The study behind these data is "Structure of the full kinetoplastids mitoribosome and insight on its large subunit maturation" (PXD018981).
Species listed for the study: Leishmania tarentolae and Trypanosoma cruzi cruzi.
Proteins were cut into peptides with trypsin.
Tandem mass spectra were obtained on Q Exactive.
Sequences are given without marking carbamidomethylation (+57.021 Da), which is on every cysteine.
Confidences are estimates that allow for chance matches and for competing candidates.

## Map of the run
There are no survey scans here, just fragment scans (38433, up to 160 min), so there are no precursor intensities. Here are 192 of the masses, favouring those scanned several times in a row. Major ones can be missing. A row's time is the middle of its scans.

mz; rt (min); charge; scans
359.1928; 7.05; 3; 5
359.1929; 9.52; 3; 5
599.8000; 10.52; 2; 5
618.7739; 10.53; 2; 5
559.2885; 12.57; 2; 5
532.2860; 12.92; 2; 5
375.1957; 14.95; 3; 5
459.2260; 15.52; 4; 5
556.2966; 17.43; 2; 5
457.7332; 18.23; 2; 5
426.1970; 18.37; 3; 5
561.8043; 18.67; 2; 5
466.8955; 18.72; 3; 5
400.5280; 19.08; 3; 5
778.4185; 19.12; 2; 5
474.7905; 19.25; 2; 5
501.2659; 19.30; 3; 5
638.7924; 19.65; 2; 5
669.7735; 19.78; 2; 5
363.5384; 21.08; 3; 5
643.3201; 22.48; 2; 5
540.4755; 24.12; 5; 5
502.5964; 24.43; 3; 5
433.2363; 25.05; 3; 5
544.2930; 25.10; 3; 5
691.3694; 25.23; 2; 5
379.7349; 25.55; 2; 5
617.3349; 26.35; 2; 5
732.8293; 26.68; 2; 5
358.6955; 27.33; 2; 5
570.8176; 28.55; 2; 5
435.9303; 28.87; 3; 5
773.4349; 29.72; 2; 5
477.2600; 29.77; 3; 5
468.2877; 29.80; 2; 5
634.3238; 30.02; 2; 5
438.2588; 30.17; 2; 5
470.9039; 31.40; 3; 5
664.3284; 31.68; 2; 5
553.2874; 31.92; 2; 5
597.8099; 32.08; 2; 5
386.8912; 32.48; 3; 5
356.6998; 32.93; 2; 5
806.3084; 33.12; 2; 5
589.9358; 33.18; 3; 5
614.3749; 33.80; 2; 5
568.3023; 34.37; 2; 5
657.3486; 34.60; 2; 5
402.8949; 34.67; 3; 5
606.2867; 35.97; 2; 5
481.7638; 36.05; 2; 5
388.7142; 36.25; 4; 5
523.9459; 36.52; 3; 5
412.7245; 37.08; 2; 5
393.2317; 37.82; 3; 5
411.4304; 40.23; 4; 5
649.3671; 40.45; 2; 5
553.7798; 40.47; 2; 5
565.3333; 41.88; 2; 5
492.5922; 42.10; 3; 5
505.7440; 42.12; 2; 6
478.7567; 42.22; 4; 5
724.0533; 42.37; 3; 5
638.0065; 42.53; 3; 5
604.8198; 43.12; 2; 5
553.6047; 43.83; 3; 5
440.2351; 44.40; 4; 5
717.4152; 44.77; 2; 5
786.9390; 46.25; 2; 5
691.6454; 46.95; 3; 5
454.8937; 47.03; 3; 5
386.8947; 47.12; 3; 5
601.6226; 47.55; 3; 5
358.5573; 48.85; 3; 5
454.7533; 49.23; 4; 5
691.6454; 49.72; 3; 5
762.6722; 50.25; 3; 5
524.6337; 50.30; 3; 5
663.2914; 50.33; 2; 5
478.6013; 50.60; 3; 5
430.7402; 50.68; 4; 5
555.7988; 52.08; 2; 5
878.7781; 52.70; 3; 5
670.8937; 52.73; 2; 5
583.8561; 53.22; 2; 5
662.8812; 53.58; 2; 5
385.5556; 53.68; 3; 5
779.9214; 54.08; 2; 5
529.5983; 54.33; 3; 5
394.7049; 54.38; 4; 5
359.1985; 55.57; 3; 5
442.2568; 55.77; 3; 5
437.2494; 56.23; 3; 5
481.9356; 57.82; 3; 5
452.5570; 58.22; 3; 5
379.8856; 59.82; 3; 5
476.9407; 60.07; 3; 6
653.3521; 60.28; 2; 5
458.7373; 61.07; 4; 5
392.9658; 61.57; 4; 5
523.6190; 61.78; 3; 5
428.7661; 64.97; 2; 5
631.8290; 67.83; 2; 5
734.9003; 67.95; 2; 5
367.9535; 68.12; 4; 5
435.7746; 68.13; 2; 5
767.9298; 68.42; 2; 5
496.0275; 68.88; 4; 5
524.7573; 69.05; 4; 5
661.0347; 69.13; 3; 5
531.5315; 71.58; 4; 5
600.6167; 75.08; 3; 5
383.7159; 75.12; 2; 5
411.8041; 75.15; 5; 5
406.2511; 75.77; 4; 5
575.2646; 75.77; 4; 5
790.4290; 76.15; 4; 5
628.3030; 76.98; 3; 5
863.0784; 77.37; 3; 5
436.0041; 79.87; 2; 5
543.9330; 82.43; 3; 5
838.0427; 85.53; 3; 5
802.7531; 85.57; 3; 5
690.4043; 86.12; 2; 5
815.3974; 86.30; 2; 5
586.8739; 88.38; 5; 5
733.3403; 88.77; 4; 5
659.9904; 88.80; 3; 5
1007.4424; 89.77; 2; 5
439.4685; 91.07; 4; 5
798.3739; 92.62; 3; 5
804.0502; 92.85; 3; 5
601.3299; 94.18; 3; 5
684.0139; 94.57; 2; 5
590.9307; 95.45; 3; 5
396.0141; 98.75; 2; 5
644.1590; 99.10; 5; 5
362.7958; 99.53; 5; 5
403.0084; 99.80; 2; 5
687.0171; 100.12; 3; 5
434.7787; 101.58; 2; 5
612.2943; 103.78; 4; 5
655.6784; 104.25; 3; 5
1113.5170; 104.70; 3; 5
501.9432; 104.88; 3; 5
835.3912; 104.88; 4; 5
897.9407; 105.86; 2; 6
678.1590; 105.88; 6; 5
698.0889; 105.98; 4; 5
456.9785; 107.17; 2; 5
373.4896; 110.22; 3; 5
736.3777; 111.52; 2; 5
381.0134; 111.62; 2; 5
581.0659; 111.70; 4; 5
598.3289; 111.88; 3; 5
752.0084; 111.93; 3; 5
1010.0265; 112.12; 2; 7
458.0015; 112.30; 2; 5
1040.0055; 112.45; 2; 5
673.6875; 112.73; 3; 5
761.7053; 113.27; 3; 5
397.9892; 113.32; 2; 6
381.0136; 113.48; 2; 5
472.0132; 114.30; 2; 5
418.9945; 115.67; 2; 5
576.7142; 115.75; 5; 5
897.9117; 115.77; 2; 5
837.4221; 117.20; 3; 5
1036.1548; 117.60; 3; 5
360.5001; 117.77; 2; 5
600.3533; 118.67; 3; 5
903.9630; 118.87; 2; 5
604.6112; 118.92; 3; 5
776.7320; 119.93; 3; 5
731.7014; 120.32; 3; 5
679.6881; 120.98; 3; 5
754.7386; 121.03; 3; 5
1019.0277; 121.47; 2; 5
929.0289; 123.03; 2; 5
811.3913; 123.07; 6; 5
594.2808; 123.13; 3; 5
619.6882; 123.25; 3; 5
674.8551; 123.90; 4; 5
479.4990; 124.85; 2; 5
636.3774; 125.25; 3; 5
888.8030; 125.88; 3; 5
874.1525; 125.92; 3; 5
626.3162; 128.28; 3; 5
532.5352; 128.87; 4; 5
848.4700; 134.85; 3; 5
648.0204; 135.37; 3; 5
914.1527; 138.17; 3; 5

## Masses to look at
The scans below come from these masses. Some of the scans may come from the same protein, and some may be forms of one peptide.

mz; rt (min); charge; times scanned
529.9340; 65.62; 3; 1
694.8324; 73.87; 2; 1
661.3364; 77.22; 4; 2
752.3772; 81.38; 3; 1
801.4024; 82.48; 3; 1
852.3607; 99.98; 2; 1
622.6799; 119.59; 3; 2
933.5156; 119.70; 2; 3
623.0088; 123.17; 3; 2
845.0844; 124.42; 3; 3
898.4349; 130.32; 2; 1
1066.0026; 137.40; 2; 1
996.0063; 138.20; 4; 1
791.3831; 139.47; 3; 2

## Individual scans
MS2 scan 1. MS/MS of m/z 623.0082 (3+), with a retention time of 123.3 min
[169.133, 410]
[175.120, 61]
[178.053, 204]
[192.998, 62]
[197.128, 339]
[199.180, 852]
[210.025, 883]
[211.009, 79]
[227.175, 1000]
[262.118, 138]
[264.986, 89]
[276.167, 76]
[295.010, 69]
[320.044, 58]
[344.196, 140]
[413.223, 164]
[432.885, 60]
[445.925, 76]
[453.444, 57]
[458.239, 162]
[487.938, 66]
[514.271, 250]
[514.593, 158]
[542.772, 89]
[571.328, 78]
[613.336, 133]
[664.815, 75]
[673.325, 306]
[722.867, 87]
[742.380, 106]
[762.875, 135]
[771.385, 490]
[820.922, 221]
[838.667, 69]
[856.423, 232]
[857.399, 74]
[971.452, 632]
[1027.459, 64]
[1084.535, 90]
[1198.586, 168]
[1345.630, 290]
Call: IIVPVFNLN(+0.98)NEVTHTR [0.85] or IIVPVFNLNN(+0.98)EVTHTR [0.10]
Same sequence; the site is what is uncertain.
Source protein: Large ribosomal subunit protein uL4m (Tc00.1047053504149.130, Q4DUP9, Trypanosoma cruzi)
Assigned peaks, taking the likeliest candidate:
169.133 internal-VP-CO
175.120 y1+
197.128 internal-VP
199.180 a2+
227.175 b2+
262.118 internal-FN
276.167 y2+
344.196 internal-PVF
413.223 y3+
458.239 internal-PVFN
514.271 y4+
514.593 y13+++
542.772 y9++
613.336 y5+
664.815 y11-NH3++
673.325 y11++
722.867 y12++
742.380 y6+
762.875 y13-NH3++
771.385 y13++
820.922 y14++
856.423 y7+
971.452 y8+
1084.535 y9+
1198.586 y10+
1345.630 y11+

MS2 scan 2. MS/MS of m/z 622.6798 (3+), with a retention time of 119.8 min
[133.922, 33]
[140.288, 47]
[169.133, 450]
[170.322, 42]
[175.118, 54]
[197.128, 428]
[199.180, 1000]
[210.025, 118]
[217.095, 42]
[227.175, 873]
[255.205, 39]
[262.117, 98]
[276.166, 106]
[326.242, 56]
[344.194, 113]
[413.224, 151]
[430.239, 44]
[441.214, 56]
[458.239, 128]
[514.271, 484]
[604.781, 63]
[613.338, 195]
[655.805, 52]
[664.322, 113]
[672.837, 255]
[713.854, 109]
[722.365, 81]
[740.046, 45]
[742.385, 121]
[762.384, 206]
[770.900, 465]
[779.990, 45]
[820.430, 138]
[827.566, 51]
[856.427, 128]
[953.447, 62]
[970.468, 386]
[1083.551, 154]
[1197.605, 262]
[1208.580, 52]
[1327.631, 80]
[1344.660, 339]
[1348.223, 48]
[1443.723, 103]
Against scan 1, this peptide measures about 0.99 Da lighter. Recurring here: that scan's b2+, y1+, y2+, y3+, y4+, y5+, y6+ and y7+. Shifted by that mass, divided by the ion's charge: that scan's y8+ to 970.468, y9+ to 1083.551, y10+ to 1197.605, y11+ to 1344.660, y11++ to 672.837.
Call: IIVPVFNLNNEVTHTR [0.99]
Source protein: Large ribosomal subunit protein uL4m (Tc00.1047053504149.130, Q4DUP9, Trypanosoma cruzi)
Assigned peaks:
169.133 internal-VP-CO
175.118 y1+
197.128 internal-VP
199.180 a2+
227.175 b2+
262.117 internal-FN
276.166 y2+
326.242 b3+
344.194 internal-PVF
413.224 y3+
458.239 internal-PVFN
514.271 y4+
613.338 y5+
664.322 y11-NH3++
672.837 y11++
713.854 y12-NH3++
722.365 y12++
742.385 y6+
762.384 y13-NH3++
770.900 y13++
820.430 y14++
856.427 y7+
953.447 y8-NH3+
970.468 y8+
1083.551 y9+
1197.605 y10+
1327.631 y11-NH3+
1344.660 y11+
1443.723 y12+

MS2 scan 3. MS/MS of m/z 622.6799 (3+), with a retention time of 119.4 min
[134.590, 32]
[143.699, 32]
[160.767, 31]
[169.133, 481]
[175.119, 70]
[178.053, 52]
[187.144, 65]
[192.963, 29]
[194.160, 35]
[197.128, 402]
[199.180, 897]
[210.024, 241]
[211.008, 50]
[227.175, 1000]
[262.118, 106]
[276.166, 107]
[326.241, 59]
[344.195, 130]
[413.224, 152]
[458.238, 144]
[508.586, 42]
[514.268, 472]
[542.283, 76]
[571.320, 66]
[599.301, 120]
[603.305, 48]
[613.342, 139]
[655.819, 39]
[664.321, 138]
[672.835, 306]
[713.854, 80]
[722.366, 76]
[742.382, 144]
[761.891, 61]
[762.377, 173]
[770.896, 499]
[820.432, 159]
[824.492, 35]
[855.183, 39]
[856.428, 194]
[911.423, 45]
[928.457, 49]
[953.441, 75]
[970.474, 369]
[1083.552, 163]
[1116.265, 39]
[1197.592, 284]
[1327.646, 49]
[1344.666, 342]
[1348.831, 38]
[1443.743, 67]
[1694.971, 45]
The same precursor as scan 2 and at about the same time. Recurring here: scan 2's y9+, y10+, y11+, y11++, y12+, y12++, y13++ and y14++.
Call: IIVPVFNLNNEVTHTR [0.99]
Source protein: Large ribosomal subunit protein uL4m (Tc00.1047053504149.130, Q4DUP9, Trypanosoma cruzi)
Assigned peaks:
169.133 internal-VP-CO
175.119 y1+
197.128 internal-VP
199.180 a2+
227.175 b2+
262.118 internal-FN
276.166 y2+
326.241 b3+
344.195 internal-PVF
413.224 y3+
458.238 internal-PVFN
514.268 y4+
542.283 y9++
571.320 internal-PVFNL
599.301 y10++
613.342 y5+
664.321 y11-NH3++
672.835 y11++
713.854 y12-NH3++
722.366 y12++
742.382 y6+
761.891 y13-H2O++
762.377 y13-NH3++
770.896 y13++
820.432 y14++
856.428 y7+
953.441 y8-NH3+
970.474 y8+
1083.552 y9+
1197.592 y10+
1327.646 y11-NH3+
1344.666 y11+
1443.743 y12+

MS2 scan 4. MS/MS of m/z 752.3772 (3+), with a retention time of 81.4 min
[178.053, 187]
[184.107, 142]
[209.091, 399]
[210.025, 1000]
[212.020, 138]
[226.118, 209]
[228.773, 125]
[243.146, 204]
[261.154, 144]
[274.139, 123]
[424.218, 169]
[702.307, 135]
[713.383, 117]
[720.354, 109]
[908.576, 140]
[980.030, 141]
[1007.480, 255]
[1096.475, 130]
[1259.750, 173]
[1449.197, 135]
Call: NKVVRPTLLCDEQYDYNK [0.90]
Source protein: Large ribosomal subunit protein uL4m (Tc00.1047053504149.130, Q4DUP9, Trypanosoma cruzi)
Assigned peaks:
226.118 b2-NH3+
243.146 b2+
261.154 y2+
424.218 y3+
702.307 y5+
713.383 b12++
908.576 b8+

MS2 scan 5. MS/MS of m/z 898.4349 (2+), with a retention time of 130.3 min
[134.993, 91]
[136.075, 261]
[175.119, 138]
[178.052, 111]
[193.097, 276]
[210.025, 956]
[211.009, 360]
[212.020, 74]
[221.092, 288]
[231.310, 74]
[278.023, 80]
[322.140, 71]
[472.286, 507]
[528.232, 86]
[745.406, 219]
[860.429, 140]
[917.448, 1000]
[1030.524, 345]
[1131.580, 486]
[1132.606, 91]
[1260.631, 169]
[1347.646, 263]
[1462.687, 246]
Call: GYLDSETLGDCLPSLR [0.99]
Source protein: Large ribosomal subunit protein uL4m (Tc00.1047053504149.130, Q4DUP9, Trypanosoma cruzi)
Assigned peaks:
136.075 imm. Y
175.119 y1+
193.097 a2+
221.092 b2+
472.286 y4+
745.406 y6+
860.429 y7+
917.448 y8+
1030.524 y9+
1131.580 y10+
1260.631 y11+
1347.646 y12+
1462.687 y13+

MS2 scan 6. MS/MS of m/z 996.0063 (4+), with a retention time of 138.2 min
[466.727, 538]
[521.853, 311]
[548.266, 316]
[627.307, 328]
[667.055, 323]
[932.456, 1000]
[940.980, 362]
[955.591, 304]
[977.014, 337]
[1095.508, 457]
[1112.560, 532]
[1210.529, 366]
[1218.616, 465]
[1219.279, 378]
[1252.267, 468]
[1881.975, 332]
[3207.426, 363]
Call: IIVPVFNLNNEVTHTRELDPFVFGMYPETEELSK picked at isotope +3 [0.35] or IIVPVFNLNN(+0.98)EVTHTRELDPFVFGMYPETEELSK picked at isotope +2 [0.10] or IIVPVFNLN(+0.98)NEVTHTRELDPFVFGMYPETEELSK picked at isotope +2 [0.10] or IIVPVFN(+0.98)LNNEVTHTRELDPFVFGMYPETEELSK picked at isotope +2 [0.05] or something unlisted [0.40]
A deamidated peptide is hard to tell from a heavier isotope of the unmodified one.
Source protein: Large ribosomal subunit protein uL4m (Tc00.1047053504149.130, Q4DUP9, Trypanosoma cruzi), if the peptide is right
Assigned peaks, taking the likeliest candidate:
466.727 y8++
548.266 y9++
932.456 y8+
1095.508 y9+

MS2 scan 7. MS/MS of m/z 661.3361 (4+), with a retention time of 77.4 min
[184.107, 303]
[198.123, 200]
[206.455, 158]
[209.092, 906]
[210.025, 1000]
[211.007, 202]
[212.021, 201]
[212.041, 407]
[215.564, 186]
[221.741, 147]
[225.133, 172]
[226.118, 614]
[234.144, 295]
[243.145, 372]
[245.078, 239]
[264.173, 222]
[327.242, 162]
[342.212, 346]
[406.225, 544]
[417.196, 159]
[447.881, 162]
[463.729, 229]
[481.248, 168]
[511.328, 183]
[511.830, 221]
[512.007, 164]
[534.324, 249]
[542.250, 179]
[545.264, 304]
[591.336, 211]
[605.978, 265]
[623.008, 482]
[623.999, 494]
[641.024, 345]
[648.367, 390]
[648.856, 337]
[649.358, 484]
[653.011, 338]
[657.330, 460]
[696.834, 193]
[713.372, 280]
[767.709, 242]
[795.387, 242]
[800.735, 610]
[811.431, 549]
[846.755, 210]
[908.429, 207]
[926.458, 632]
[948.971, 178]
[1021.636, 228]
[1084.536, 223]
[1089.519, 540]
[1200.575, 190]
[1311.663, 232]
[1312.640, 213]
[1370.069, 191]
Relative to scan 4, the neutral mass is about 387.21 Da heavier. Recurring here: that scan's b2+ and b12++. Shifted by that mass: that scan's y2+ to 648.367 (y6+ here), y3+ to 811.431 (y7+ here), y5+ to 1089.519 (y9+ here).
Call: NKVVRPTLLCDEQYDYNKTASK [0.99]
Source protein: Large ribosomal subunit protein uL4m (Tc00.1047053504149.130, Q4DUP9, Trypanosoma cruzi)
Assigned peaks:
225.133 b2-H2O+
226.118 b2-NH3+
234.144 y2+
243.145 b2+
245.078 internal-DE
342.212 b3+
406.225 y4+
463.729 y8++
511.328 b9++
511.830 b9++ iso1
534.324 y5+
545.264 y9++
591.336 b10++
648.367 y6+
648.856 b11++
649.358 b11++ iso1
713.372 b12++
767.709 y19+++
800.735 y20+++
811.431 y7+
926.458 y8+
1021.636 b9+
1089.519 y9+

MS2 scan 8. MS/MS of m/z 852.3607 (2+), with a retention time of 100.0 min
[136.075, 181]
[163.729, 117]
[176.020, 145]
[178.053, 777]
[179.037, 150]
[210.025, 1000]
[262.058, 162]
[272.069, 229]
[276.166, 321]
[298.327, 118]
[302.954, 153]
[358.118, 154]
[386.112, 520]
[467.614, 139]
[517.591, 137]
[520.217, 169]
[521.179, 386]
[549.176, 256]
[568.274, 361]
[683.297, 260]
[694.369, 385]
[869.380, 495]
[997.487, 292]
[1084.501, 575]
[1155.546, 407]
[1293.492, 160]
Call: CQ(-17.03)NYASKWDYETR [0.50] or CQN(-17.03)YASKWDYETR [0.25] or something unlisted [0.25]
Same sequence; the site is what is uncertain.
Source protein: Large ribosomal subunit protein uL4m (Tc00.1047053504149.130, Q4DUP9, Trypanosoma cruzi), if the peptide is right
Assigned peaks, taking the likeliest candidate:
136.075 imm. Y
272.069 b2+
276.166 y2+
358.118 a3+
386.112 b3+
521.179 a4+
549.176 b4+
568.274 y4+
683.297 y5+
869.380 y6+
997.487 y7+
1084.501 y8+
1155.546 y9+

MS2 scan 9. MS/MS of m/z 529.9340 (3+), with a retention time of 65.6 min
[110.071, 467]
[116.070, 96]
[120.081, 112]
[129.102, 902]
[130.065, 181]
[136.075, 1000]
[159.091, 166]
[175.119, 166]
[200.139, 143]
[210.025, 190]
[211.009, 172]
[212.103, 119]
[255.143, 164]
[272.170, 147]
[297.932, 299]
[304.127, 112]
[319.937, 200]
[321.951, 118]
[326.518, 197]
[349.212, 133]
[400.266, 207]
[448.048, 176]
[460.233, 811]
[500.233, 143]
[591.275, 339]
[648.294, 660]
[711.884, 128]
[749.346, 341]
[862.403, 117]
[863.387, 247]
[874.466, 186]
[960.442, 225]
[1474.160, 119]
Call: AKKNWPNTGMGMPR [0.98]
Source protein: Large ribosomal subunit protein uL4m (Tc00.1047053504149.130, Q4DUP9, Trypanosoma cruzi)
Assigned peaks:
159.091 imm. W
175.119 y1+
200.139 b2+
255.143 y2-NH3+
272.170 y2+
460.233 y4+
591.275 y5+
648.294 y6+
749.346 y7+
863.387 y8+
960.442 y9+

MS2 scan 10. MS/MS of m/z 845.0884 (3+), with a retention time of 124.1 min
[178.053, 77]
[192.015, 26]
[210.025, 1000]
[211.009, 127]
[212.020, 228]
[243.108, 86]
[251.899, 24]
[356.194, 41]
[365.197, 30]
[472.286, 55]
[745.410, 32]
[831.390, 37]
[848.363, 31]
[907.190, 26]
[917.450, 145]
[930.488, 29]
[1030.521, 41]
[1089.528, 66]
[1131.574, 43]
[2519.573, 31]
Relative to scan 5, the neutral mass is about 737.39 Da heavier. Shared peaks include that scan's y4+, y6+, y8+, y9+ and y10+.
Call: NQLPERGYLDSETLGDCLPSLR [0.90]
Source protein: Large ribosomal subunit protein uL4m (Tc00.1047053504149.130, Q4DUP9, Trypanosoma cruzi)
Assigned peaks:
243.108 b2+
356.194 b3+
472.286 y4+
745.410 y6+
917.450 y8+
1030.521 y9+
1089.528 y19++
1131.574 y10+

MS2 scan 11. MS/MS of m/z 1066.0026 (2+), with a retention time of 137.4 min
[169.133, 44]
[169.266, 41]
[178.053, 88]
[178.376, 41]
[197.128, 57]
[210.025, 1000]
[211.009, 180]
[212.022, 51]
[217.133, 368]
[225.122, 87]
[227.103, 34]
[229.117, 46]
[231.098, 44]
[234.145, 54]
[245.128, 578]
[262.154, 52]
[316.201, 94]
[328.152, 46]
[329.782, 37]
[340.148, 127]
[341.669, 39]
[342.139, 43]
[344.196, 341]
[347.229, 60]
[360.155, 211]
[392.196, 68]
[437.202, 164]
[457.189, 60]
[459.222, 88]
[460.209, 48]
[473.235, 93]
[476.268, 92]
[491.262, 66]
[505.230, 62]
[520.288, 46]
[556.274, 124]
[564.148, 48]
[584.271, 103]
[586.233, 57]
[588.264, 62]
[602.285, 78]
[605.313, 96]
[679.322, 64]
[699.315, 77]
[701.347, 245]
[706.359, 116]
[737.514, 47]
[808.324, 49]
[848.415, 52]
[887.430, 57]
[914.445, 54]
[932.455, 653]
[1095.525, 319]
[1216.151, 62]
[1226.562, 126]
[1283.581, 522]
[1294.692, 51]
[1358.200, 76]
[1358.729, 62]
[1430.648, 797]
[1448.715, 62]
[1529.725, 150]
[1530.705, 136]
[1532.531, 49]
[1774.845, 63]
Call: ELDPFVFGMYPETEELSK [0.99]
Source protein: Large ribosomal subunit protein uL4m (Tc00.1047053504149.130, Q4DUP9, Trypanosoma cruzi)
Assigned peaks:
217.133 internal-PF-CO
225.122 b2-H2O+
227.103 internal-PE
229.117 internal-LD
231.098 internal-ET
234.145 y2+
245.128 internal-PF
328.152 internal-PET
340.148 b3-H2O+
344.196 internal-PFV
347.229 y3+
360.155 internal-DPF
437.202 b4-H2O+
457.189 internal-PETE
459.222 internal-DPFV
473.235 internal-LDPF
476.268 y4+
491.262 internal-PFVF
584.271 b5-H2O+
586.233 internal-PETEE
602.285 b5+
605.313 y5+
679.322 internal-PFVFGM
699.315 internal-PETEEL
701.347 b6+
706.359 y6+
848.415 b7+
887.430 y15++
914.445 y8-H2O+
932.455 y8+
1095.525 y9+
1226.562 y10+
1283.581 y11+
1430.648 y12+
1529.725 y13+

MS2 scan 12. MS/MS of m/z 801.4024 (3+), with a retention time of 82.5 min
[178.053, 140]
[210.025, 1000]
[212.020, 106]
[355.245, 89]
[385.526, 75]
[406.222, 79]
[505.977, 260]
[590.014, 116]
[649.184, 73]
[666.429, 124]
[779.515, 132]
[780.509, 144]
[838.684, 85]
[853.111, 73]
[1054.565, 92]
Call: VVRPTLLCDEQYDYNKTASK picked at isotope +2 [0.90]
Source protein: Large ribosomal subunit protein uL4m (Tc00.1047053504149.130, Q4DUP9, Trypanosoma cruzi)
Assigned peaks:
355.245 b3+
406.222 y4+
666.429 b6+
779.515 b7+
1054.565 b9+

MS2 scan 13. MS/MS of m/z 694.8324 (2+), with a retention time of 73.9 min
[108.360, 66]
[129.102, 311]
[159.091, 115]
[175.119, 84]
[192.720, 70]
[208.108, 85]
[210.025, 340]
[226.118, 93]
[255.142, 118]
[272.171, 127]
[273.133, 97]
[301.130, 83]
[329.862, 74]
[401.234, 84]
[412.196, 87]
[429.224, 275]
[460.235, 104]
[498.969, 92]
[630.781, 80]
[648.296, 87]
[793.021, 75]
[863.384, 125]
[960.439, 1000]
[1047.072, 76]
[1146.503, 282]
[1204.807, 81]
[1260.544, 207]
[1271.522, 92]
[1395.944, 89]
Against scan 9, this peptide measures about 199.13 Da lighter. Shared peaks include scan 9's y1+, y2+, y4+, y6+, y8+ and y9+.
Call: KNWPNTGMGMPR [0.99]
Source protein: Large ribosomal subunit protein uL4m (Tc00.1047053504149.130, Q4DUP9, Trypanosoma cruzi)
Assigned peaks:
159.091 imm. W
175.119 y1+
226.118 b2-NH3+
255.142 y2-NH3+
272.171 y2+
273.133 internal-NW-CO
301.130 internal-NW
401.234 a3+
412.196 b3-NH3+
429.224 b3+
460.235 y4+
630.781 y11++
648.296 y6+
863.384 y8+
960.439 y9+
1146.503 y10+
1260.544 y11+

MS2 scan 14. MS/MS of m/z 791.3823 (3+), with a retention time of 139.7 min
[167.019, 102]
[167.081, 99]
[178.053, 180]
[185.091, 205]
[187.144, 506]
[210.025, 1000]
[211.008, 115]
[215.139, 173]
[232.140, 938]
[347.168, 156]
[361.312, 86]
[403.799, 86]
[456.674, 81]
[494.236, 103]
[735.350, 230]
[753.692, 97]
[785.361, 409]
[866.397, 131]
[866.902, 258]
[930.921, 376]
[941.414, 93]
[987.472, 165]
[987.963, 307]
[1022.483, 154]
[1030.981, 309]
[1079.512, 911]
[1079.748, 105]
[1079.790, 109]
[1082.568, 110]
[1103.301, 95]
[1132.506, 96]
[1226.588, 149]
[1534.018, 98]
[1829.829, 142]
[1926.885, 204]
Call: ITPSIEFDRSFFFGSFFN(+0.98)GR [0.99]
Source protein: Large ribosomal subunit protein uL4m (Tc00.1047053504149.130, Q4DUP9, Trypanosoma cruzi)
Assigned peaks:
167.081 internal-PS-H2O
185.091 internal-PS
187.144 a2+
215.139 b2+
232.140 y2+
347.168 y3+
494.236 y4+
735.350 y12++
753.692 y19+++
785.361 y7+
866.397 y14++
866.902 y14++ iso1
930.921 y15++
987.472 y16++
1030.981 y17++

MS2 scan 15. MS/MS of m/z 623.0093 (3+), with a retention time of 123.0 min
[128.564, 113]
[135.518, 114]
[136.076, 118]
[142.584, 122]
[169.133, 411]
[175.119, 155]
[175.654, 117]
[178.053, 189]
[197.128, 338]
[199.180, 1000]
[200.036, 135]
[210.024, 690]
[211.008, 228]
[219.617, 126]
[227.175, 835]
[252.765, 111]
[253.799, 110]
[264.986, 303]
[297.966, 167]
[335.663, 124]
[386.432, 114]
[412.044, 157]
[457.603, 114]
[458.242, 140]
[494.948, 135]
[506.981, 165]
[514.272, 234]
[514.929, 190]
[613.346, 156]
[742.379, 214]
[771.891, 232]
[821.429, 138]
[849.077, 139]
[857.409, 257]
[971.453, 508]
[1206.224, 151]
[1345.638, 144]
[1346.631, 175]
The same precursor as scan 1 and at about the same time. A modification may sit on another residue here, which would move the fragments between the two sites. Recurring here: scan 1's b2+, y1+, y4+, y5+, y6+, y8+ and y11+.
Call: IIVPVFNLNN(+0.98)EVTHTR [0.98]
Source protein: Large ribosomal subunit protein uL4m (Tc00.1047053504149.130, Q4DUP9, Trypanosoma cruzi)
Assigned peaks:
175.119 y1+
199.180 a2+
227.175 b2+
458.242 internal-PVFN
514.272 y4+
613.346 y5+
742.379 y6+
857.409 y7+
971.453 y8+
1345.638 y11+
1346.631 y11+ iso1

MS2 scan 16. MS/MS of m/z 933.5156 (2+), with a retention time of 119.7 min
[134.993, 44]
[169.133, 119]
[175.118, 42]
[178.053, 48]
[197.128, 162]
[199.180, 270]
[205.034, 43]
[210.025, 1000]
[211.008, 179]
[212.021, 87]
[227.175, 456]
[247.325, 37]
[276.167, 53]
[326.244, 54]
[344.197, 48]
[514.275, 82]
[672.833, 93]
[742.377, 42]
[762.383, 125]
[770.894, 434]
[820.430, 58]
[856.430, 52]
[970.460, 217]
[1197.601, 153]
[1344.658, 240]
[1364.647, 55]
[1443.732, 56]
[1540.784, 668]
The same neutral mass as scan 2, in a different charge state and at about the same time. Recurring here: that scan's y7+, y8+, y10+, y11+, y11++, y12+, y13++ and y14++.
Call: IIVPVFNLNNEVTHTR [0.99]
Source protein: Large ribosomal subunit protein uL4m (Tc00.1047053504149.130, Q4DUP9, Trypanosoma cruzi)
Assigned peaks:
169.133 internal-VP-CO
175.118 y1+
197.128 internal-VP
199.180 a2+
227.175 b2+
276.167 y2+
326.244 b3+
344.197 internal-PVF
514.275 y4+
672.833 y11++
742.377 y6+
762.383 y13-NH3++
770.894 y13++
820.430 y14++
856.430 y7+
970.460 y8+
1197.601 y10+
1344.658 y11+
1443.732 y12+
1540.784 y13+

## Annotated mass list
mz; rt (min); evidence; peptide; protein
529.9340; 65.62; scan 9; AKKNWPNTGMGMPR; Large ribosomal subunit protein uL4m (Q4DUP9)
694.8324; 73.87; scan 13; KNWPNTGMGMPR; Large ribosomal subunit protein uL4m (Q4DUP9)
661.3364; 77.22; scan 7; NKVVRPTLLCDEQYDYNKTASK; Large ribosomal subunit protein uL4m (Q4DUP9)
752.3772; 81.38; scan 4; NKVVRPTLLCDEQYDYNK; Large ribosomal subunit protein uL4m (Q4DUP9)
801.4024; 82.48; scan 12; VVRPTLLCDEQYDYNKTASK picked at isotope +2; Large ribosomal subunit protein uL4m (Q4DUP9)
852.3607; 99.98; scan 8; CQ(-17.03)NYASKWDYETR (uncertain); Large ribosomal subunit protein uL4m (Q4DUP9), if the peptide is right
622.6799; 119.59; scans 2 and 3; IIVPVFNLNNEVTHTR; Large ribosomal subunit protein uL4m (Q4DUP9)
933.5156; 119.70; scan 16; IIVPVFNLNNEVTHTR; Large ribosomal subunit protein uL4m (Q4DUP9)
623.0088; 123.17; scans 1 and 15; IIVPVFNLNN(+0.98)EVTHTR; Large ribosomal subunit protein uL4m (Q4DUP9)
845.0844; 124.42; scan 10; NQLPERGYLDSETLGDCLPSLR; Large ribosomal subunit protein uL4m (Q4DUP9)
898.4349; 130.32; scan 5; GYLDSETLGDCLPSLR; Large ribosomal subunit protein uL4m (Q4DUP9)
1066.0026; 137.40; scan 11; ELDPFVFGMYPETEELSK; Large ribosomal subunit protein uL4m (Q4DUP9)
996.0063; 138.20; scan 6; IIVPVFNLNNEVTHTRELDPFVFGMYPETEELSK picked at isotope +3 (only a guess); Large ribosomal subunit protein uL4m (Q4DUP9), if the peptide is right
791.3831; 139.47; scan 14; ITPSIEFDRSFFFGSFFN(+0.98)GR; Large ribosomal subunit protein uL4m (Q4DUP9)

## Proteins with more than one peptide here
- Scans 1, 2, 3, 4, 5, 7, 9, 10, 11, 12, 13, 14, 15 and 16: 10 peptides of Large ribosomal subunit protein uL4m (Tc00.1047053504149.130, Q4DUP9, Trypanosoma cruzi). These scans cover residues 113-146, 173-186, 279-320 and 377-398 of its 459 residues. Scans 6 and 8 may belong here too.